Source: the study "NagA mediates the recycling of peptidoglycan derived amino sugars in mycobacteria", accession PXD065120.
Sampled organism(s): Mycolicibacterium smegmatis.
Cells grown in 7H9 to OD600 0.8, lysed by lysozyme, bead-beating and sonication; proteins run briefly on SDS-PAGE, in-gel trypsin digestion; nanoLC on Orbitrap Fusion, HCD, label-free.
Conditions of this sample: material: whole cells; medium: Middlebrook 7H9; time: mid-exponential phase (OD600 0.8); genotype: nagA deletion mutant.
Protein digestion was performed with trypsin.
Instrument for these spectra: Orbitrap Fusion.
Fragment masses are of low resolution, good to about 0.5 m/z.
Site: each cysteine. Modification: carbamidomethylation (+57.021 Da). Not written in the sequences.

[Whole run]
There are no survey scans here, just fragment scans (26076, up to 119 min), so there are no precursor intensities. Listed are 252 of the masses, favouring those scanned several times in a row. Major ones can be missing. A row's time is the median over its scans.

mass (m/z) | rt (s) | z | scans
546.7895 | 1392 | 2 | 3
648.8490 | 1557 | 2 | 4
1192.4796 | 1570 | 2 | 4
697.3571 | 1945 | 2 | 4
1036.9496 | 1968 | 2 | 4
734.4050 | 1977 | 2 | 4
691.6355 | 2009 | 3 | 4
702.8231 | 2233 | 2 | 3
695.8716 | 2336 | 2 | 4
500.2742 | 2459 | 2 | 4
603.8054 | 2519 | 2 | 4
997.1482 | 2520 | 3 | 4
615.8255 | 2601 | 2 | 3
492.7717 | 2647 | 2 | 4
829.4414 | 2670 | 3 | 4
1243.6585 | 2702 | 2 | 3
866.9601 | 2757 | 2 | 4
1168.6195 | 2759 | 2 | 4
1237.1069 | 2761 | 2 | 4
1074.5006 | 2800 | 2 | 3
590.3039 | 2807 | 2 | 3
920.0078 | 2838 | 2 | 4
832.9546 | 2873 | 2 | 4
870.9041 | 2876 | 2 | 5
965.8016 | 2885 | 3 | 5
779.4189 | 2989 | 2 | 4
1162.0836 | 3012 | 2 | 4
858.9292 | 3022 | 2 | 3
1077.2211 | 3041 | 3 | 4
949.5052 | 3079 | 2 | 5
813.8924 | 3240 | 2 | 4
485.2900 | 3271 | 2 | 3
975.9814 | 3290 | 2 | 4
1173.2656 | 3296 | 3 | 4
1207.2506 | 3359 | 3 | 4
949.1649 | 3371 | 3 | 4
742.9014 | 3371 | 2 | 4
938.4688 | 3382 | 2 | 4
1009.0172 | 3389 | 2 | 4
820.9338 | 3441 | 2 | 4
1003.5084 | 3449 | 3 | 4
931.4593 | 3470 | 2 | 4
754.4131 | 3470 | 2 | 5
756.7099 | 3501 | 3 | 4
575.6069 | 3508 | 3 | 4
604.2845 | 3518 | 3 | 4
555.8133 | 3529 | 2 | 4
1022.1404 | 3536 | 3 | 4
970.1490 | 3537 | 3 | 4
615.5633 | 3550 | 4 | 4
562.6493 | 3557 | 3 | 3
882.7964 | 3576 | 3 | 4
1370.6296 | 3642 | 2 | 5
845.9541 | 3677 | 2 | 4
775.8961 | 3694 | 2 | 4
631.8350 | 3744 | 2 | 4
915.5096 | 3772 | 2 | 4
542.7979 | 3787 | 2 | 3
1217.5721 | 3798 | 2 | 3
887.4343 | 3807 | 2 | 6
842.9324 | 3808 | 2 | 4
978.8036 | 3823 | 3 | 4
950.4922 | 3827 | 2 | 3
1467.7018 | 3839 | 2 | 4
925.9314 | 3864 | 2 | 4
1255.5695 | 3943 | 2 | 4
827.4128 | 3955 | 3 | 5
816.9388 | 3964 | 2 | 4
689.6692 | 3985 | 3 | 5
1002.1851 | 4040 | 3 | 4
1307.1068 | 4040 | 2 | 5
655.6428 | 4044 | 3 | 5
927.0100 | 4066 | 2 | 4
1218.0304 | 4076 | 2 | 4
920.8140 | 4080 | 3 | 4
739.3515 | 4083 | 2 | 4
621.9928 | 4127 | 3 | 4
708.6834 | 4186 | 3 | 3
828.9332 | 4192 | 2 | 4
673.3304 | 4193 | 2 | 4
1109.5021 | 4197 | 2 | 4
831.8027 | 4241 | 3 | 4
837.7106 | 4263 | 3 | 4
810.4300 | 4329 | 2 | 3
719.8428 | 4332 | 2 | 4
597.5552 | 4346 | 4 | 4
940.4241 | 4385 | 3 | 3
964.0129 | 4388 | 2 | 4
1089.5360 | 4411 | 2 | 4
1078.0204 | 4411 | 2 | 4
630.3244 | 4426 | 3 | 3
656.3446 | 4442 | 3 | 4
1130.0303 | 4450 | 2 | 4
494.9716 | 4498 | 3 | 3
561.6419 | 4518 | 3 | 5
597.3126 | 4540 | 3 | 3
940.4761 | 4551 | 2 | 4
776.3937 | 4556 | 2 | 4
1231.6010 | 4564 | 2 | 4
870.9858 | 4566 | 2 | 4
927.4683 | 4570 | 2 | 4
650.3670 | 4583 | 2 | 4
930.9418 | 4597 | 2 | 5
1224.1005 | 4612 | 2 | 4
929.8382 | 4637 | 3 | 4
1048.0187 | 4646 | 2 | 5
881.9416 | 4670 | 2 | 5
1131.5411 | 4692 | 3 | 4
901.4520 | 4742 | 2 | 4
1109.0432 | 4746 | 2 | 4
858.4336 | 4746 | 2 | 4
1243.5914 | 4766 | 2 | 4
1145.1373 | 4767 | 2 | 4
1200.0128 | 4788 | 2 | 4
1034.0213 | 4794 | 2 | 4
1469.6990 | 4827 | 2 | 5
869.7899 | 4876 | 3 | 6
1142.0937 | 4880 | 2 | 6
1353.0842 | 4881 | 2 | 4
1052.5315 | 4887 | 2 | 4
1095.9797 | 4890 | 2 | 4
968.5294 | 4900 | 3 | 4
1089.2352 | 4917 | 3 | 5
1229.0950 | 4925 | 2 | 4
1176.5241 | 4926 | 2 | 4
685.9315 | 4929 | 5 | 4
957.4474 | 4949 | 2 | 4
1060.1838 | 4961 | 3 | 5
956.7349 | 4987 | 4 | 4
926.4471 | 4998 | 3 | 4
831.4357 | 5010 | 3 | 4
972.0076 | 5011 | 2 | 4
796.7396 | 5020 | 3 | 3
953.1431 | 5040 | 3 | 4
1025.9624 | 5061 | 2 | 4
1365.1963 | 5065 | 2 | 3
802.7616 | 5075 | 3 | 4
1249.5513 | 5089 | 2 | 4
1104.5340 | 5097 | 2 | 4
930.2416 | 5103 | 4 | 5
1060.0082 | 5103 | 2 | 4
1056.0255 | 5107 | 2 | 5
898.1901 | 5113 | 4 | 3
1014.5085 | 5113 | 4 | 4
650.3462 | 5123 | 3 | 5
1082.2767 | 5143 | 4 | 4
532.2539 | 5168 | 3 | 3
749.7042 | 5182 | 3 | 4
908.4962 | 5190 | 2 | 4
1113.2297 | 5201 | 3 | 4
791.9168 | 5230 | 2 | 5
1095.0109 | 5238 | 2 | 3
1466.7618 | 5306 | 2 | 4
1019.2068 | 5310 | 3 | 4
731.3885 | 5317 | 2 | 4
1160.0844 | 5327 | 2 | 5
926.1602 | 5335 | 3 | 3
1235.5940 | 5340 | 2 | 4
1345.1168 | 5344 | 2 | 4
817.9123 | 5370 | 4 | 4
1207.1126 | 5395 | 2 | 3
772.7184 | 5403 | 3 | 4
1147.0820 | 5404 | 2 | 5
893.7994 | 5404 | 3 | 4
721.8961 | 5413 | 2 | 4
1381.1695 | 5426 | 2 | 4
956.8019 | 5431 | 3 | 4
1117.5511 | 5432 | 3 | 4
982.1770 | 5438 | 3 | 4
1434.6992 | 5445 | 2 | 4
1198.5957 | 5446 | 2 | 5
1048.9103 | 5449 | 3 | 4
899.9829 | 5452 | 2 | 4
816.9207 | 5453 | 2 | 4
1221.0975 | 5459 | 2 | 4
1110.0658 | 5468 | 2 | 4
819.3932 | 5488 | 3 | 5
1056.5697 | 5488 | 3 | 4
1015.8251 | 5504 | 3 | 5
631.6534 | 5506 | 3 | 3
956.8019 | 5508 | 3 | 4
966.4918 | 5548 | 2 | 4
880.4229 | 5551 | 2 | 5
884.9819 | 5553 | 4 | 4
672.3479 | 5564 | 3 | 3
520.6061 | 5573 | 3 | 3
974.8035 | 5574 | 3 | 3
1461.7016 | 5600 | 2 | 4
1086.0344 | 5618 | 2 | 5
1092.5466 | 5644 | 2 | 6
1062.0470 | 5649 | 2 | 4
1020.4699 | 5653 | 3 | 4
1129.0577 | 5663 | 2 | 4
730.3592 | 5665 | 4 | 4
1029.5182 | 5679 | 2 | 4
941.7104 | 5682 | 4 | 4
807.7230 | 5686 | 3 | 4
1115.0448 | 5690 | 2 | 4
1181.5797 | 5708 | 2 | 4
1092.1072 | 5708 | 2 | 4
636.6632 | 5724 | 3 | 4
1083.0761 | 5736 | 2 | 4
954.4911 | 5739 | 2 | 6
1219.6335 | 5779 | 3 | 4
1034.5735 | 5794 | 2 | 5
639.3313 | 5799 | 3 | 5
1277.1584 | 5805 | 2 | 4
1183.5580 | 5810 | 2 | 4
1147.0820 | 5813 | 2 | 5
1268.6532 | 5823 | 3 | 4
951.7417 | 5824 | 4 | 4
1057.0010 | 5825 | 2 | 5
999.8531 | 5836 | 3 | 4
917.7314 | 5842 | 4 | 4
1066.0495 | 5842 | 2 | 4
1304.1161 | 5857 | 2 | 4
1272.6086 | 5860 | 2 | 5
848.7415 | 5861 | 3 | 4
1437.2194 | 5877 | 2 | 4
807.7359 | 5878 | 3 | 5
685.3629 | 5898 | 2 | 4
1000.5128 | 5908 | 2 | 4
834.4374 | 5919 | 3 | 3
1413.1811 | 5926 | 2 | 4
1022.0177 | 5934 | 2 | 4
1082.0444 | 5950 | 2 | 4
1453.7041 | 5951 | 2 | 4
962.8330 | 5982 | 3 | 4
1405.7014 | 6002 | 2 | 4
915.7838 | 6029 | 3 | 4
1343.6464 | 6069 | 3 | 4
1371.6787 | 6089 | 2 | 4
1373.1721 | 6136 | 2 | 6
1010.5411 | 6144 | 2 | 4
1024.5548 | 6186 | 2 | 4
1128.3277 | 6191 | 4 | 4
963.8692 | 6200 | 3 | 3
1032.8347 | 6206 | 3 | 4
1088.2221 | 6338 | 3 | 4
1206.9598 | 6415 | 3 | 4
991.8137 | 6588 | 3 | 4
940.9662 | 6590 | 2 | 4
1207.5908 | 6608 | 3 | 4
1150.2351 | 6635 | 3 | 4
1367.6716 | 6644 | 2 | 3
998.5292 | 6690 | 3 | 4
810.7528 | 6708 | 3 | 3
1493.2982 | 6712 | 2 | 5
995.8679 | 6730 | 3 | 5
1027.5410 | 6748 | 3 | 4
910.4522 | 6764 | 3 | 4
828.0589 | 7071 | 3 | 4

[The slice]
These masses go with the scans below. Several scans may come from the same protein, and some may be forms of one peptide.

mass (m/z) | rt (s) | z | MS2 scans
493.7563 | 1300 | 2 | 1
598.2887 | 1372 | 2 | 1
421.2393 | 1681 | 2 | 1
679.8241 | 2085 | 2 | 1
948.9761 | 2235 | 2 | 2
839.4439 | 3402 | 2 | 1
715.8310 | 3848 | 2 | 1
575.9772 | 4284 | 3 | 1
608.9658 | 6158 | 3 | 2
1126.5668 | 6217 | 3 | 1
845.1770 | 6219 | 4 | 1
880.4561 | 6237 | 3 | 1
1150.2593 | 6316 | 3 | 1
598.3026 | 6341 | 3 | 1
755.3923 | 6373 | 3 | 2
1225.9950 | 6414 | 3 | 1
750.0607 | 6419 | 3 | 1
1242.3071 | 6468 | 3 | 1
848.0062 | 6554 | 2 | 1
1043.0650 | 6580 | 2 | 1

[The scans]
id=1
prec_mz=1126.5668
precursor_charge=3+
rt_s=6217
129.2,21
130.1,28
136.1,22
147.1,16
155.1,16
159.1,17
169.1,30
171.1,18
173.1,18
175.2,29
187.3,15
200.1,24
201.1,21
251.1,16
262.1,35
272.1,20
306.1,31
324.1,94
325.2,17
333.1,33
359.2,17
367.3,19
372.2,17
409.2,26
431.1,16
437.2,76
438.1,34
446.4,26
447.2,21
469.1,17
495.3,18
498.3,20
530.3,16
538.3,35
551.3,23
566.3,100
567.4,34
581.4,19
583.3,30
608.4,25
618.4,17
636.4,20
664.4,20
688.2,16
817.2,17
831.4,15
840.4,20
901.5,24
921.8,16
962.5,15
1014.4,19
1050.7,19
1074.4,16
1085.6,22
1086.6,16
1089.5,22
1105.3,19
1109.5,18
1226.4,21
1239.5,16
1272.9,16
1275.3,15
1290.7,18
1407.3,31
Ion assignments:
y1 +K: 147.1
y2 +D: 262.1
y3 +A: 333.1
y4 +L: 446.4
y6 +LE: 688.2
y9 +AAA: 901.5
y11 +AL: 1085.6
y22^2: 1089.5
b3 +GEH: 324.1
b4 +L: 437.2
b5 +E: 566.3
b10^2: 495.3
b25^2: 1239.5
y1-H2O: 129.2
y1-NH3: 130.1
b2-H2O: 169.1
b3-H2O: 306.1
a2: 159.1
a5: 538.3
a4 or b8-H2O^2: 409.2
b21^2 or y10: 1014.4
b5 isotope: 567.4
y11 isotope: 1086.6
Interpretation: GEHLEPGDGPIVVGIDDSPAAEHALAAALELADK
Match probability: 0.90
Could also be: none

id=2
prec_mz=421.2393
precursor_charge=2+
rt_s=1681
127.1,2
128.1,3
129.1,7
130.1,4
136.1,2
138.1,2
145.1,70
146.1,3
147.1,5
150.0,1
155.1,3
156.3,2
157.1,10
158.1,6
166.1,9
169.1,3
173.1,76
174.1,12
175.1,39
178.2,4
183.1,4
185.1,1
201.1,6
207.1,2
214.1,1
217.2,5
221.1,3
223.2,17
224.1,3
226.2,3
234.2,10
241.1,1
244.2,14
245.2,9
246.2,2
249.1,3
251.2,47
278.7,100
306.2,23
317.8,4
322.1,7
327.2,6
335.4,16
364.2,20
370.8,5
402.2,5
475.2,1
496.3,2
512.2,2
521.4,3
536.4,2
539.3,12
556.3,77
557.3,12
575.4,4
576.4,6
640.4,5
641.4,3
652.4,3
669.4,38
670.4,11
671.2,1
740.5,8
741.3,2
Ion assignments:
y1 +R: 175.1
y2 +M: 306.2
y4 +HL: 556.3
y4^2: 278.7
y5 +L: 669.4
y5^2: 335.4
y6 +A: 740.5
y6^2: 370.8
b2 +TA: 173.1
b5 +LHL: 536.4
y1-H2O: 157.1
y3-NH3: 402.2
y4-NH3: 539.3
y5-NH3: 652.4
b2-H2O: 155.1
a2: 145.1
y4 isotope: 557.3
y5 isotope: 670.4
y6 isotope: 741.3
Interpretation: TALHLMR
Match probability: 0.99
Could also be: none

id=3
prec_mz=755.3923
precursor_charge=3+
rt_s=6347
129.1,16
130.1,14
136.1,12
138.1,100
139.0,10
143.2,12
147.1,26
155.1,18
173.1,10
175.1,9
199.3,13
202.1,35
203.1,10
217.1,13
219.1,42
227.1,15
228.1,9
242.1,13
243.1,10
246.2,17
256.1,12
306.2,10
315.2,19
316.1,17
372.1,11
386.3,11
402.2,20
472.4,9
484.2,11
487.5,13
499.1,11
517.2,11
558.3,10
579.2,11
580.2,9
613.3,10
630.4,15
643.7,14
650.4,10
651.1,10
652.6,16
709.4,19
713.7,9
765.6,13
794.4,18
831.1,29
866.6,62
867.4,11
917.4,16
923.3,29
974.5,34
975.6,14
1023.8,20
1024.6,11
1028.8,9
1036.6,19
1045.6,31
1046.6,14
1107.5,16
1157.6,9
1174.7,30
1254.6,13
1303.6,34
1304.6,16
Ion assignments:
y1 +K: 147.1
y2 +V: 246.2
y5 +RDI: 630.4
y8 +SSL: 917.4
y9 +G: 974.5
y10 +A: 1045.6
y11 +E: 1174.7
y12 +E: 1303.6
y12^2: 652.6
y14^2 +LL: 765.6
y15^2 +M: 831.1
y16^2 +A: 866.6
y17^2 +I: 923.3
y19^2 +SN: 1023.8
b2 +AM[+15.9949]: 219.1
b3 +S: 306.2
y1-H2O: 129.1
y5-NH3: 613.3
y11-NH3: 1157.6
b4-H2O: 402.2
y9 isotope: 975.6
y10 isotope: 1046.6
y12 isotope: 1304.6
Interpretation: AM[+15.9949]SNIAMLLEEAGSSLRDIVK
Match probability: 0.99
Could also be: none

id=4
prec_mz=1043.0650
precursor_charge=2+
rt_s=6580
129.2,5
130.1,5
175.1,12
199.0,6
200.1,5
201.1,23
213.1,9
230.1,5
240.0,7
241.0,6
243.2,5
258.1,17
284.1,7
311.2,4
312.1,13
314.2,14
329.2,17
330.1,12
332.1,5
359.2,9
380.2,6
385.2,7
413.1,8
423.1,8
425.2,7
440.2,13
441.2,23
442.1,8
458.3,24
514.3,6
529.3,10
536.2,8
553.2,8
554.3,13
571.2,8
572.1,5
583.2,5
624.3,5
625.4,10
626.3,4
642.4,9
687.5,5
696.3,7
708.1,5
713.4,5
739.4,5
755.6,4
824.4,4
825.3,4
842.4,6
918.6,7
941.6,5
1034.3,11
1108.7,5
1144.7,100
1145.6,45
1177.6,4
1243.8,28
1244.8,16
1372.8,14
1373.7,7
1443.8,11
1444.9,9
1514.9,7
Ion assignments:
y1 +R: 175.1
y3 +LA: 359.2
y5 +AV: 529.3
y7 +LL: 755.6
y8 +Y: 918.6
y10 +PE: 1144.7
y11 +V: 1243.8
y12 +E: 1372.8
y13 +A: 1443.8
y14 +A: 1514.9
b2 +QE: 258.1
b3 +A: 329.2
b5 +EL: 571.2
b7 +AA: 713.4
b8 +E: 842.4
b9 +V: 941.6
b2-H2O: 240.0
b3-H2O: 311.2
b3-NH3: 312.1
b4-H2O: 440.2
b4-NH3: 441.2
b5-H2O: 553.2
b5-NH3: 554.3
b6-H2O: 624.3
b7-NH3: 696.3
b8-H2O: 824.4
b8-NH3: 825.3
a2: 230.1
y4 or b4: 458.3
b6-NH3 or y6-NH3: 625.4
b6 or y6: 642.4
p-H2O^2: 1034.3
b4-NH3 isotope: 442.1
y10 isotope: 1145.6
y11 isotope: 1244.8
y12 isotope: 1373.7
y13 isotope: 1444.9
Interpretation: QEAELAAEVPEYLLAVLAR
Match probability: 0.95
Could also be: none

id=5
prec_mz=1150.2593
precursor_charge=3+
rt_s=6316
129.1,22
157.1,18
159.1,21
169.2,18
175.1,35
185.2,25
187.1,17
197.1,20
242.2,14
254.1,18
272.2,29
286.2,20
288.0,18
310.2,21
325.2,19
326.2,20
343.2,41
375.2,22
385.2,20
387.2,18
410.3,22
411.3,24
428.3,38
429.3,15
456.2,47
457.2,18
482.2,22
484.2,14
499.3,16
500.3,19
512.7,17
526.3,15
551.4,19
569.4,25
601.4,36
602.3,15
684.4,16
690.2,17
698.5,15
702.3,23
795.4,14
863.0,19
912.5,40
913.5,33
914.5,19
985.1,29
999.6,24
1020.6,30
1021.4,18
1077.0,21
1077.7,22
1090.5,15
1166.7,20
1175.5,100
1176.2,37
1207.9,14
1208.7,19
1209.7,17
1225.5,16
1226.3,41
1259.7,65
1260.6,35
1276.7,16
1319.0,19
Ion assignments:
y1 +R: 175.1
y3 +SI: 375.2
y5 +PE: 601.4
y6 +T: 702.3
y8 +PI: 912.5
y9 +S: 999.6
y11 +PY: 1259.7
y18^2: 985.1
y19^2 +A: 1020.6
y20^2 +I: 1077.0
y22^2 +PV: 1175.5
y24^2 +WT: 1319.0
b2 +AL: 185.2
b3 +T: 286.2
b4 +G: 343.2
b5 +L: 456.2
b6 +L: 569.4
b7 +D: 684.4
b4-H2O: 325.2
b6-H2O: 551.4
b8-H2O: 795.4
a5: 428.3
a2 or y1-H2O: 157.1
y9^2 or b9^2: 500.3
y23^2 or b23^2: 1225.5
imm W: 159.1
b5 isotope: 457.2
y5 isotope: 602.3
y11 isotope: 1260.6
Interpretation: ALTGLLDEWTPVIAGSELGEHPYSPITPESIR
Match probability: 0.99
Could also be: none

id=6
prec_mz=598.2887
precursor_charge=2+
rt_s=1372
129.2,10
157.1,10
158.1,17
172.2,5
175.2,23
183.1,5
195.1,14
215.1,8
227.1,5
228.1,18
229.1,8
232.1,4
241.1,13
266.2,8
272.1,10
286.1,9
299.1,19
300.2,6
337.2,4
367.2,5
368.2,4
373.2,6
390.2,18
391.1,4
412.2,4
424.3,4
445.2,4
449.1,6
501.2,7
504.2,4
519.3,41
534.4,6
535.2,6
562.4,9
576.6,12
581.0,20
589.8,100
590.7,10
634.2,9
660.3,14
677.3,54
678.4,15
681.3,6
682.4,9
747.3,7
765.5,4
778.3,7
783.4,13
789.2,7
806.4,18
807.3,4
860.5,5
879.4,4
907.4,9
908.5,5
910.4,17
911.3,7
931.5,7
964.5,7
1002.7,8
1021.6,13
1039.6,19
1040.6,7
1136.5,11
Ion assignments:
y1 +R: 175.2
y2 +G: 232.1
y4 +TG: 390.2
y5 +E: 519.3
y6 +D: 634.2
y7 +L: 747.3
y8 +Y: 910.4
y9 +E: 1039.6
b2 +RE: 286.1
b4 +YL: 562.4
b5 +D: 677.3
b6 +E: 806.4
b7 +T: 907.4
b8 +G: 964.5
b9 +G: 1021.6
y1-H2O: 157.1
y1-NH3: 158.1
y2-NH3: 215.1
y3-NH3: 272.1
y4-NH3: 373.2
y5-H2O: 501.2
b5-NH3: 660.3
a1: 129.2
a4: 534.4
a7: 879.4
y4 isotope: 391.1
b5 isotope: 678.4
b6 isotope: 807.3
b7 isotope: 908.5
y8 isotope: 911.3
y9 isotope: 1040.6
Interpretation: REYLDETGGR
Match probability: 0.99
Could also be: none

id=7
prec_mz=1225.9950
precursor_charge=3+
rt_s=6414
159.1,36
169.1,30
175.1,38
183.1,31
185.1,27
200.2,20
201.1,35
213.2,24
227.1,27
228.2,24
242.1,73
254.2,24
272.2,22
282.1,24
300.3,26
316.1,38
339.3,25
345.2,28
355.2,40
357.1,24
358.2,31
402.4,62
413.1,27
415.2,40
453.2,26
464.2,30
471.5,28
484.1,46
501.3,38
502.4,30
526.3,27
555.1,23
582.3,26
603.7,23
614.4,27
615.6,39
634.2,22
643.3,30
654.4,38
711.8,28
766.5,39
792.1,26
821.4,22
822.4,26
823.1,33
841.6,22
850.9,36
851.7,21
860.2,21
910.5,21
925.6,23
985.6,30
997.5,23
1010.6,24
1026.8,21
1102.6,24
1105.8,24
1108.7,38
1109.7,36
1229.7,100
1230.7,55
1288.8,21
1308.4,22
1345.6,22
Ion assignments:
y1 +R: 175.1
y3 +GL: 345.2
y4 +G: 402.4
y5 +V: 501.3
y6 +L: 614.4
y8 +LN: 841.6
y10 +GS: 985.6
y12 +PF: 1229.7
y12^2: 615.6
y16^2: 822.4
b3 +GAL: 242.1
b4 +L: 355.2
b6 +QV: 582.3
b8 +AL: 766.5
b11 +GER: 1108.7
y9-H2O: 910.5
y12 isotope: 1230.7
Interpretation: GALLQVALGERPSLEQVLTGPSDDPFGSLNLVGGLR
Match probability: 0.90
Could also be: none

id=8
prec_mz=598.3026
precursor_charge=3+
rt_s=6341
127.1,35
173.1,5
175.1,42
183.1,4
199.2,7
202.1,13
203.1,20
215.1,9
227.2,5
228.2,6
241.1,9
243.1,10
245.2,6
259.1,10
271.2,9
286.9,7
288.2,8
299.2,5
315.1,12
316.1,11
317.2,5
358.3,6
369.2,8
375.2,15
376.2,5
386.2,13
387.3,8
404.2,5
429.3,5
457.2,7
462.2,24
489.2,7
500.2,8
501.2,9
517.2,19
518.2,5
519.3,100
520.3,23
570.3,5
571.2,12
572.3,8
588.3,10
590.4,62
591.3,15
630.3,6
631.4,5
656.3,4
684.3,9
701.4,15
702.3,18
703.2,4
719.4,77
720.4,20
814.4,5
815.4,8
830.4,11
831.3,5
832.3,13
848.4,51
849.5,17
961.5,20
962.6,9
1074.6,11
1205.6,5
Ion assignments:
y1 +R: 175.1
y2 +L: 288.2
y3 +S: 375.2
y4 +S: 462.2
y5 +G: 519.3
y6 +A: 590.4
y7 +E: 719.4
y8 +E: 848.4
y9 +L: 961.5
y11 +ML: 1205.6
b2 +AM: 203.1
b4 +SN: 404.2
b5 +I: 517.2
b6 +A: 588.3
b8 +ML: 832.3
y2-NH3: 271.2
y3-NH3: 358.3
y5-H2O: 501.2
b4-H2O: 386.2
b5-NH3: 500.2
b6-H2O: 570.3
b6-NH3: 571.2
b8-H2O: 814.4
b8-NH3: 815.4
a5: 489.2
b7-NH3 or y7-NH3: 702.3
y10 or b10: 1074.6
b5 isotope: 518.2
y5 isotope: 520.3
y6 isotope: 591.3
y7 isotope: 720.4
y8 isotope: 849.5
y9 isotope: 962.6
Interpretation: AMSNIAMLLEEAGSSLR
Match probability: 0.99
Could also be: none

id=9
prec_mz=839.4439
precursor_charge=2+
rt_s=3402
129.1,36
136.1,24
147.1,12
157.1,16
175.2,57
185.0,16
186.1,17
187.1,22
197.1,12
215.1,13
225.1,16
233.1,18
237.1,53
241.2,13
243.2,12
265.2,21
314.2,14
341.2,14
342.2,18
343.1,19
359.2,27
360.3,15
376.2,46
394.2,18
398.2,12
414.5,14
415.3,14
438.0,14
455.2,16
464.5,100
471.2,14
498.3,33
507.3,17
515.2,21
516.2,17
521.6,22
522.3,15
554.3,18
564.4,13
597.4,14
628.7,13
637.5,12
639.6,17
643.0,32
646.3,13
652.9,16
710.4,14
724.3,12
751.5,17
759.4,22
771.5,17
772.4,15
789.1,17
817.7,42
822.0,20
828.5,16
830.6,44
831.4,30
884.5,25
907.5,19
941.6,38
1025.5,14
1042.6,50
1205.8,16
Ion assignments:
y1 +R: 175.2
y4 +PSR: 515.2
y7 +TIV: 828.5
y8^2 +V: 464.5
y9 +D: 1042.6
y11^2 +LE: 643.0
y13^2 +YE: 789.1
b2 +TY: 265.2
b3 +E: 394.2
b4 +L: 507.3
b6 +ED: 751.5
y1-H2O: 157.1
y2-NH3: 314.2
y4-NH3: 498.3
y5-NH3: 597.4
y6-NH3: 710.4
y9-NH3: 1025.5
b3-H2O: 376.2
a2: 237.1
p-H2O^2: 830.6
imm Y: 136.1
Interpretation: TYELEDVTIVPSRR
Match probability: 0.99
Could also be: none

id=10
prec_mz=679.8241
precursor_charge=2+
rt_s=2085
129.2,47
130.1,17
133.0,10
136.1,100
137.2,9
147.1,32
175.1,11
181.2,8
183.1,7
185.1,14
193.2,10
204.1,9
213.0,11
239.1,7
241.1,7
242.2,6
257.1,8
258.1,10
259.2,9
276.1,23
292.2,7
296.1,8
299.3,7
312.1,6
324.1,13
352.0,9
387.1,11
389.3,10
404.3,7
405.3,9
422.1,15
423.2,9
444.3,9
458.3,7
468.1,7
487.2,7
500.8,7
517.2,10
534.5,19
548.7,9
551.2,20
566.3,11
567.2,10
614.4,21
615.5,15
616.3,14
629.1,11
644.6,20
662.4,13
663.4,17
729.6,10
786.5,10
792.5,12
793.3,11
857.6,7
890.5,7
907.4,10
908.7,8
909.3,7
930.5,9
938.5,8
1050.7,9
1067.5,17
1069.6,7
Ion assignments:
y1 +K: 147.1
y3 +FQ: 422.1
y4 +E: 551.2
y6 +LK: 792.5
y7 +D: 907.4
y8 +C: 1067.5
y10^2 +GY: 644.6
b2 +AG: 129.2
b3 +Y: 292.2
y2-H2O: 257.1
y2-NH3: 258.1
y3-H2O: 404.3
y7-NH3: 890.5
a8: 909.3
b6-H2O or y5-NH3: 662.4
imm Y: 136.1
Interpretation: AGYCDLKEFQK
Match probability: 0.99
Could also be: none

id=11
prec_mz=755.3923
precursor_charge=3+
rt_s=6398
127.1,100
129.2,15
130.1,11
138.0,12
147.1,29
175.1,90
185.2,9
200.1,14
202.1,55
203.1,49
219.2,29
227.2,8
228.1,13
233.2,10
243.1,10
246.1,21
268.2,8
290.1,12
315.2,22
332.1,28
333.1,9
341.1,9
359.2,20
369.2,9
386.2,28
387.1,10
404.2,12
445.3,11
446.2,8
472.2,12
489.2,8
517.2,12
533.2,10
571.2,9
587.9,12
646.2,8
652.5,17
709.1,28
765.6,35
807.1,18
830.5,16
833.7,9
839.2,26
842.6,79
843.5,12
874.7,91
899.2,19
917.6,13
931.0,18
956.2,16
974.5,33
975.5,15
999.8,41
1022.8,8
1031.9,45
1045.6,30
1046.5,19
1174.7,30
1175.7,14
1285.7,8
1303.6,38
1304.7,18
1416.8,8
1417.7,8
The same precursor as scan 3. A modification may sit on another residue here, which would move the fragments between the two sites. Recurring here: that scan's y2, y8, y9, y10, y11, y12, y12^2 and y14^2.
Ion assignments:
y1 +K: 147.1
y2 +V: 246.1
y3 +I: 359.2
y7: 830.5
y8 +S: 917.6
y9 +G: 974.5
y10 +A: 1045.6
y11 +E: 1174.7
y11^2: 587.9
y12 +E: 1303.6
y12^2: 652.5
y13 +L: 1416.8
y14^2 +L: 765.6
y15^2 +M[+15.9949]: 839.2
y16^2 +A: 874.7
y17^2 +I: 931.0
y19^2 +SN: 1031.9
b3 +AMS: 290.1
b4 +N: 404.2
b5 +I: 517.2
b12^2: 646.2
y2-H2O: 228.1
b6-NH3: 571.2
a2: 175.1
a5: 489.2
y13^2 or b14-H2O^2: 709.1
y9 isotope: 975.5
y10 isotope: 1046.5
y11 isotope: 1175.7
y12 isotope: 1304.7
y13 isotope: 1417.7
Interpretation: AMSNIAM[+15.9949]LLEEAGSSLRDIVK
Match probability: 0.99
Could also be: none

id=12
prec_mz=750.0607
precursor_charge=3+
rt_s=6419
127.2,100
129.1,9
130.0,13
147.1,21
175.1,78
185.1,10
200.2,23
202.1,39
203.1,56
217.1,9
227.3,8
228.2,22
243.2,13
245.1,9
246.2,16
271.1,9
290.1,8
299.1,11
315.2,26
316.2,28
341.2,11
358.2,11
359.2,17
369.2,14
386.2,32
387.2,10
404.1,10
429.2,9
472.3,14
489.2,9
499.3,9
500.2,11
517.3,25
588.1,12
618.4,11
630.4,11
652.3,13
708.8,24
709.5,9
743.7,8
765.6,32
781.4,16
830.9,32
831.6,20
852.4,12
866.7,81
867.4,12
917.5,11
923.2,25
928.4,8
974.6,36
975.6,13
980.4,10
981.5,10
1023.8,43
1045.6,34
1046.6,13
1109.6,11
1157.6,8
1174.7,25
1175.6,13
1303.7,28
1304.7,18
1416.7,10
Against scan 3, this peptide measures about 15.99 Da lighter. Shared peaks include scan 3's y11, y12, y12^2, y14^2, y15^2, y16^2, y17^2 and y19^2. Moved by the same mass: scan 3's b2 to 203.1, b3 to 290.1.
Ion assignments:
y1 +K: 147.1
y2 +V: 246.2
y3 +I: 359.2
y5 +RD: 630.4
y6 +L: 743.7
y8 +SS: 917.5
y9 +G: 974.6
y10 +A: 1045.6
y11 +E: 1174.7
y11^2: 588.1
y12 +E: 1303.7
y12^2: 652.3
y13 +L: 1416.7
y13^2: 708.8
y14^2 +L: 765.6
y15^2 +M: 830.9
y16^2 +A: 866.7
y17^2 +I: 923.2
y18^2 +N: 980.4
y19^2 +S: 1023.8
b2 +AM: 203.1
b3 +S: 290.1
b4 +N: 404.1
b5 +I: 517.3
y1-H2O: 129.1
y2-H2O: 228.2
y3-H2O: 341.2
y11-NH3: 1157.6
b2-H2O: 185.1
b4-H2O: 386.2
b5-H2O: 499.3
b5-NH3: 500.2
b9-NH3: 928.4
a2: 175.1
a5: 489.2
b4-H2O isotope: 387.2
y9 isotope: 975.6
y10 isotope: 1046.6
y11 isotope: 1175.6
y12 isotope: 1304.7
Interpretation: AMSNIAMLLEEAGSSLRDIVK
Match probability: 0.99
Could also be: none

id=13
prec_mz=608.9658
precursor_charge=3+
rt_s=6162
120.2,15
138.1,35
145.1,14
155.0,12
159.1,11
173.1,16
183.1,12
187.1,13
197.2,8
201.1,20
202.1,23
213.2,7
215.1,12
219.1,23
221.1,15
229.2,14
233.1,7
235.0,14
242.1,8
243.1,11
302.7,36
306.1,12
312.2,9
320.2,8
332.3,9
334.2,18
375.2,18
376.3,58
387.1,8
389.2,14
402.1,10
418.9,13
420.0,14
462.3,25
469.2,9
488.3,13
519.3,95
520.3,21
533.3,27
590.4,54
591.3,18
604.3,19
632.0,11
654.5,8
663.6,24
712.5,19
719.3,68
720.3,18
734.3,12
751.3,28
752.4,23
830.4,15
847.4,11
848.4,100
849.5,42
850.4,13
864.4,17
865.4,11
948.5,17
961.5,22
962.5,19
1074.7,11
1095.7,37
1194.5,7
Relative to scan 8, the neutral mass is about 31.99 Da heavier. The peaks in common include scan 8's y3, y4, y5, y6, y7, y8 and y9. Moved by the same mass: scan 8's b8 to 864.4.
Ion assignments:
y3 +SLR: 375.2
y4 +S: 462.3
y5 +G: 519.3
y6 +A: 590.4
y7 +E: 719.3
y8 +E: 848.4
y9 +L: 961.5
y10 +L: 1074.7
b2 +AM[+15.9949]: 219.1
b3 +S: 306.1
b5 +NI: 533.3
b6 +A: 604.3
b6^2: 302.7
b7 +M[+15.9949]: 751.3
b7^2: 376.3
b8 +L: 864.4
y8-H2O: 830.4
b2-H2O: 201.1
b4-H2O: 402.1
b7-NH3: 734.3
y5 isotope: 520.3
y6 isotope: 591.3
y7 isotope: 720.3
y8 isotope: 849.5
b8 isotope: 865.4
Interpretation: AM[+15.9949]SNIAM[+15.9949]LLEEAGSSLR
Match probability: 0.99
Could also be: none

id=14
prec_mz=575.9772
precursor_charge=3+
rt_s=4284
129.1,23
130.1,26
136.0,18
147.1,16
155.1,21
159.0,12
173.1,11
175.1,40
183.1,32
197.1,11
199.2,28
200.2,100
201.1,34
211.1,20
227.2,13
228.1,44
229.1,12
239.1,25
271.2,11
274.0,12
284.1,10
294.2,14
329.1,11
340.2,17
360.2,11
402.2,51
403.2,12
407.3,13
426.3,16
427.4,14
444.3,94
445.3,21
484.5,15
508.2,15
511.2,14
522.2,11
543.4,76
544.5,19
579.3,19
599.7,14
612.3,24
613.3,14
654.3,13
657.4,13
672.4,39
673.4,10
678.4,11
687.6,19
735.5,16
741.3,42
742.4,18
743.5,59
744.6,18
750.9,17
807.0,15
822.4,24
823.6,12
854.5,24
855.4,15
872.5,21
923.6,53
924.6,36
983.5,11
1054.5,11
Ion assignments:
y1 +R: 175.1
y4 +GVI: 444.3
y5 +V: 543.4
y6 +E: 672.4
y7 +A: 743.5
y8 +E: 872.5
b2 +TH: 239.1
b3 +Y: 402.2
b5 +PL: 612.3
b6 +E: 741.3
b8 +LE: 983.5
b9 +A: 1054.5
y4-H2O: 426.3
a2: 211.1
b7 or y8-H2O: 854.5
imm Y: 136.0
b3 isotope: 403.2
y4 isotope: 445.3
y5 isotope: 544.5
y6 isotope: 673.4
b6 isotope: 742.4
Interpretation: THYPLELEAEVGVIR
Match probability: 0.99
Could also be: none

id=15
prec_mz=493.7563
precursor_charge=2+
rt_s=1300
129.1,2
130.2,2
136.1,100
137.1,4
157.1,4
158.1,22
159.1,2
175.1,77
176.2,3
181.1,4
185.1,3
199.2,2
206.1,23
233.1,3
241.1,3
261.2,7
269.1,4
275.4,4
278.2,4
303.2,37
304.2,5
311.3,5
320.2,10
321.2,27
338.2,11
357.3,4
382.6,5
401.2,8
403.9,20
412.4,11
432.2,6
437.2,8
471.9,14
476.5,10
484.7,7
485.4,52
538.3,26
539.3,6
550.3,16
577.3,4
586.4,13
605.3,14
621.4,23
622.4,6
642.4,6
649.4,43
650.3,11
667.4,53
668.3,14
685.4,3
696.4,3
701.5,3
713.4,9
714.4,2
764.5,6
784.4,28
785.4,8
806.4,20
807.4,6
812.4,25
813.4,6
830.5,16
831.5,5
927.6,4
Ion assignments:
y1 +R: 175.1
y2 +Y: 338.2
y3 +V: 437.2
y4 +T: 538.3
y5 +E: 667.4
y6^2 +R: 412.4
b2 +YR: 320.2
b4 +ET: 550.3
b5 +V: 649.4
b6 +Y: 812.4
y1-H2O: 157.1
y1-NH3: 158.1
y2-NH3: 321.2
y6-NH3: 806.4
b2-NH3: 303.2
b3-NH3: 432.2
a5: 621.4
a6: 784.4
y4 isotope: 539.3
y5 isotope: 668.3
y6-NH3 isotope: 807.4
b6 isotope: 813.4
Interpretation: YRETVYR
Match probability: 0.99
Could also be: none

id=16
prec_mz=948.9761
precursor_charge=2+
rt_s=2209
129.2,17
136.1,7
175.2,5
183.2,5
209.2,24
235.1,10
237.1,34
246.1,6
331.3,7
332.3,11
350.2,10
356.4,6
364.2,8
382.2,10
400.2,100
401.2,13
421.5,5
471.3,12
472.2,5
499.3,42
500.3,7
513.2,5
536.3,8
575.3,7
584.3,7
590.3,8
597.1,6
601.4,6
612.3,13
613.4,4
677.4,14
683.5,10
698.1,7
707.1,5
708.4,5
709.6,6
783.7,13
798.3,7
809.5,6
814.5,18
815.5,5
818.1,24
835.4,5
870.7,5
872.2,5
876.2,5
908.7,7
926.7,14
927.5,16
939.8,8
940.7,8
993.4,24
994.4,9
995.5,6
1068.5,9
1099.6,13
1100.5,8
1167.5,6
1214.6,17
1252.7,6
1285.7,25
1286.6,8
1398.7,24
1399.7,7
Ion assignments:
y3 +LAK: 331.3
y6 +SGD: 590.3
y7 +S: 677.4
y8 +H: 814.5
y9 +I: 927.5
y11 +GD: 1099.6
y12 +D: 1214.6
y13 +A: 1285.7
y14 +L: 1398.7
y16^2 +HV: 818.1
b3 +YVH: 400.2
b4 +V: 499.3
b5 +L: 612.3
b6 +A: 683.5
b7 +D: 798.3
y1-H2O: 129.2
b2-NH3: 246.1
b3-H2O: 382.2
a2: 235.1
a4: 471.3
a5: 584.3
b3 isotope: 401.2
b4 isotope: 500.3
b5 isotope: 613.4
y8 isotope: 815.5
y11 isotope: 1100.5
y13 isotope: 1286.6
y14 isotope: 1399.7
Interpretation: YVHVLADGDIHSSGDLAK
Match probability: 0.99
Could also be: none

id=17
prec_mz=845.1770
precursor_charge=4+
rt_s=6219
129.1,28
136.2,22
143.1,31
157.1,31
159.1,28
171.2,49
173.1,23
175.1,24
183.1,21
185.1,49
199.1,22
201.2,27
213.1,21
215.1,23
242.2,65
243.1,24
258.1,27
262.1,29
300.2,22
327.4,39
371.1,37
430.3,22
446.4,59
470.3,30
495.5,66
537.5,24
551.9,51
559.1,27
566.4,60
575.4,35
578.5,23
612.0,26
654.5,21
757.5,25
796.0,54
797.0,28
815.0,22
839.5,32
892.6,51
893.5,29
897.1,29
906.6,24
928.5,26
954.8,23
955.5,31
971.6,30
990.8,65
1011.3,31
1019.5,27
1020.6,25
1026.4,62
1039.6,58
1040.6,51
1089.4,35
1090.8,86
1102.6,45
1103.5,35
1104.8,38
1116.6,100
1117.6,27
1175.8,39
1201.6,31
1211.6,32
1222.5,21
The same neutral mass as scan 1, in a different charge state and at about the same time. Recurring here: scan 1's b5, b10^2, y4 and y22^2.
Ion assignments:
y4: 446.4
y5 +E: 575.4
y12^2: 612.0
y16^2: 796.0
y17^2 +S: 839.5
y18^2 +D: 897.1
y19^2 +D: 954.8
y20^2 +I: 1011.3
y21^2 +G: 1039.6
y22^2 +V: 1089.4
b5: 566.4
b9: 892.6
b10^2 +P: 495.5
b11 +I: 1102.6
b11^2: 551.9
b12 +V: 1201.6
y1-H2O: 129.1
a2: 159.1
b9 isotope: 893.5
b11 isotope: 1103.5
Interpretation: GEHLEPGDGPIVVGIDDSPAAEHALAAALELADK
Match probability: 0.90
Could also be: none

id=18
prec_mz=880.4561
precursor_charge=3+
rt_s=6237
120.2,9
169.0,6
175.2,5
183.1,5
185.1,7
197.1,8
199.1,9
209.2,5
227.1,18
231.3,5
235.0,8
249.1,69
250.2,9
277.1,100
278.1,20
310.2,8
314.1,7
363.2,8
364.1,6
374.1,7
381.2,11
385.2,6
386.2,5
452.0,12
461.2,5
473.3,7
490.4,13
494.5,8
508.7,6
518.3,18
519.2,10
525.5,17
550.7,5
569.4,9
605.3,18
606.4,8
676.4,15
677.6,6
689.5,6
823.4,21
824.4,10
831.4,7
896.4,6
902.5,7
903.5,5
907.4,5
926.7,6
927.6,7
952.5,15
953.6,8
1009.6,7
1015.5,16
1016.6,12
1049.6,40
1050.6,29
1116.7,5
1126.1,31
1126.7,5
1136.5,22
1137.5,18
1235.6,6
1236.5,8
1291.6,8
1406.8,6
Ion assignments:
y1 +R: 175.2
y3 +MG: 363.2
y5 +IE: 605.3
y6 +A: 676.4
y7 +F: 823.4
y8 +E: 952.5
y9 +P: 1049.6
y9^2: 525.5
y10 +S: 1136.5
y11 +V: 1235.6
y21^2: 1126.1
b2 +FE: 277.1
b8: 907.4
b12: 1291.6
y21-H2O^2: 1116.7
a2: 249.1
y5 isotope: 606.4
y7 isotope: 824.4
y8 isotope: 953.6
y9 isotope: 1050.6
y10 isotope: 1137.5
Interpretation: FEIPVIAHPTDALVSPEFAIEMGR
Match probability: 0.99
Could also be: none

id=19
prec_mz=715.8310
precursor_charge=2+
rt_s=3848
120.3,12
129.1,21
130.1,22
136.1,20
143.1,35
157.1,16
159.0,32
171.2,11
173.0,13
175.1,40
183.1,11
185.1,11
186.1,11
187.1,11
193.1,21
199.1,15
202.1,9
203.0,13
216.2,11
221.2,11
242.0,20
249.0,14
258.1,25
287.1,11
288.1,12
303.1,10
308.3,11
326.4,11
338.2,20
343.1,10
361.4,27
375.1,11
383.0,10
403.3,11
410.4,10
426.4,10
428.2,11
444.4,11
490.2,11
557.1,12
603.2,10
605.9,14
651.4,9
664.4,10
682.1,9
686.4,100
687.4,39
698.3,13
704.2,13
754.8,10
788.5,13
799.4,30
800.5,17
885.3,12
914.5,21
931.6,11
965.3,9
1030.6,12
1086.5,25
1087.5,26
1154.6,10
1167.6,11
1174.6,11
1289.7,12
Ion assignments:
y1 +R: 175.1
y3 +EW: 490.2
y5 +PV: 686.4
y6 +L: 799.4
y7 +D: 914.5
y9 +GD: 1086.5
b2 +AA: 143.1
b3 +D: 258.1
y1-H2O: 157.1
imm W: 159.0
y5 isotope: 687.4
y6 isotope: 800.5
Interpretation: AADSGDDLPVEWR
Match probability: 0.99
Could also be: none

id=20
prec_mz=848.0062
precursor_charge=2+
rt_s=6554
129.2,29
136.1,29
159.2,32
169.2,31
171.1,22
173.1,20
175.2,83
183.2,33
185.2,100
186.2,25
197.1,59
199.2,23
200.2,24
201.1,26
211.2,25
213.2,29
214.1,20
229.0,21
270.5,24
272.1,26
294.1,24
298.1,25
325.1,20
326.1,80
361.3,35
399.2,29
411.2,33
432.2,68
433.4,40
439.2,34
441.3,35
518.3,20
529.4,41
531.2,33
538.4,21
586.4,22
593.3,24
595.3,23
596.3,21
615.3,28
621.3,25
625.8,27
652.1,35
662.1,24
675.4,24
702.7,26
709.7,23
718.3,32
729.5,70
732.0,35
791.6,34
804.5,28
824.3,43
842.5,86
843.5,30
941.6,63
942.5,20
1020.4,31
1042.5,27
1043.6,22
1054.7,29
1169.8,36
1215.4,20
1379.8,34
Ion assignments:
y1 +R: 175.2
y5: 529.4
y7 +AE: 729.5
y8 +L: 842.5
y9 +V: 941.6
y10 +L: 1054.7
y11 +D: 1169.8
y13 +PL: 1379.8
y15^2 +TT: 791.6
y4-NH3: 441.3
b2-H2O: 197.1
b3-H2O: 298.1
y8 isotope: 843.5
y9 isotope: 942.5
Interpretation: ITTPLDLVLAEAVLAR
Match probability: 0.99
Could also be: none

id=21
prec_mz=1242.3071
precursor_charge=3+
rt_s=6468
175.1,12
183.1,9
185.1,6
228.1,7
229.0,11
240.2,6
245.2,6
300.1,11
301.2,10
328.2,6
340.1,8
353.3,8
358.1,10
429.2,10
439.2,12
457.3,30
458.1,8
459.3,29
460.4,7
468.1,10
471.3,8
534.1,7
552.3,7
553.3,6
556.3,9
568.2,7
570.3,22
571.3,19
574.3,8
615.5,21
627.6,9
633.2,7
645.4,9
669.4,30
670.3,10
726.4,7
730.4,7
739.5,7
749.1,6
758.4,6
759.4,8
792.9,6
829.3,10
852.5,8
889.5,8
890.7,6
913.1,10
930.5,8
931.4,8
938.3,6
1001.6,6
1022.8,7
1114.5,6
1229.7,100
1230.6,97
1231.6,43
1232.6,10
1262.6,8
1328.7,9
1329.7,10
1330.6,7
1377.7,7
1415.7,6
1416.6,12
Ion assignments:
y1 +R: 175.1
y5: 459.3
y6 +D: 574.3
y7 +A: 645.4
y8 +I: 758.4
y9 +A: 829.3
y10 +T: 930.5
y11 +A: 1001.6
b5: 358.1
b6 +V: 457.3
b7 +I: 570.3
b8 +V: 669.4
b9 +G: 726.4
b10 +Y: 889.5
b16: 1377.7
y2-H2O: 228.1
y3-NH3: 300.1
y6-H2O: 556.3
b5-H2O: 340.1
b6-H2O: 439.2
b7-H2O: 552.3
a6: 429.2
y2-NH3 or b6^2: 229.0
b6 isotope: 458.1
y5 isotope: 460.4
b8 isotope: 670.3
Interpretation: TGAAGVIVGYGSTSGVTTSDEVLGISVPM[+15.9949]ATAIADAAAAR at M+1
Match probability: 0.90
Could also be: none

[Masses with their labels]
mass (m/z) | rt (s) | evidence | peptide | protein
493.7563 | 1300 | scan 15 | YRETVYR | Endoribonuclease L-PSP superfamily protein (A0QT19)
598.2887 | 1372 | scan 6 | REYLDETGGR | MSMEG_1603
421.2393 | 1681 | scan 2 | TALHLMR | MSMEG_1603
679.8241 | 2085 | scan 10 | AGYCDLKEFQK | MSMEG_1603
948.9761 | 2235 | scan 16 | YVHVLADGDIHSSGDLAK | MSMEG_1603
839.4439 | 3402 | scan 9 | TYELEDVTIVPSRR | MSMEG_1603
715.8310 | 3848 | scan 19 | AADSGDDLPVEWR | Magnesium chelatase (A0R3L1)
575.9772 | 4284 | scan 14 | THYPLELEAEVGVIR | Magnesium chelatase (A0R3L1)
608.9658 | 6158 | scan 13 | AM[+15.9949]SNIAM[+15.9949]LLEEAGSSLR | Endoribonuclease L-PSP superfamily protein (A0QT19)
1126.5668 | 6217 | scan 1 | GEHLEPGDGPIVVGIDDSPAAEHALAAALELADK | Universal stress protein family protein (A0R478)
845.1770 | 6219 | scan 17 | GEHLEPGDGPIVVGIDDSPAAEHALAAALELADK | Universal stress protein family protein (A0R478)
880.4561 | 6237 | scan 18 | FEIPVIAHPTDALVSPEFAIEMGR | MSMEG_1603
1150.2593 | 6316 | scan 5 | ALTGLLDEWTPVIAGSELGEHPYSPITPESIR | Magnesium chelatase (A0R3L1)
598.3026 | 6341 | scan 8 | AMSNIAMLLEEAGSSLR | Endoribonuclease L-PSP superfamily protein (A0QT19)
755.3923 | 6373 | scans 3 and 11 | AMSNIAM[+15.9949]LLEEAGSSLRDIVK | Endoribonuclease L-PSP superfamily protein (A0QT19)
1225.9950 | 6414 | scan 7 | GALLQVALGERPSLEQVLTGPSDDPFGSLNLVGGLR | MSMEG_1603
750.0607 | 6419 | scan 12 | AMSNIAMLLEEAGSSLRDIVK | Endoribonuclease L-PSP superfamily protein (A0QT19)
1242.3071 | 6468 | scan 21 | TGAAGVIVGYGSTSGVTTSDEVLGISVPM[+15.9949]ATAIADAAAAR at M+1 | MSMEG_1603
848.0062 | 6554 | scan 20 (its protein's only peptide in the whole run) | ITTPLDLVLAEAVLAR | ispD (rests on one peptide)
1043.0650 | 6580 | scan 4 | QEAELAAEVPEYLLAVLAR | Magnesium chelatase (A0R3L1)

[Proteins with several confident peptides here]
- Scans 2, 6, 7, 9, 10, 16, 18 and 21: 8 peptides of Uncharacterized oxidoreductase MSMEG_1603/MSMEI_1564 (MSMEG_1603, A0QSU4). These scans cover residues 13-26, 44-67, 203-277, 317-352 and 358-368 of its 375 residues.
- Scans 3, 8, 11, 12, 13 and 15: 3 peptides of Endoribonuclease L-PSP superfamily protein (MSMEG_1681, A0QT19). These scans cover residues 70-90 and 100-106 of its 147 residues.
- Scans 4, 5, 14 and 19: 4 peptides of Magnesium chelatase (MSMEG_5512, A0R3L1). These scans cover residues 84-115, 117-129 and 252-285 of its 461 residues.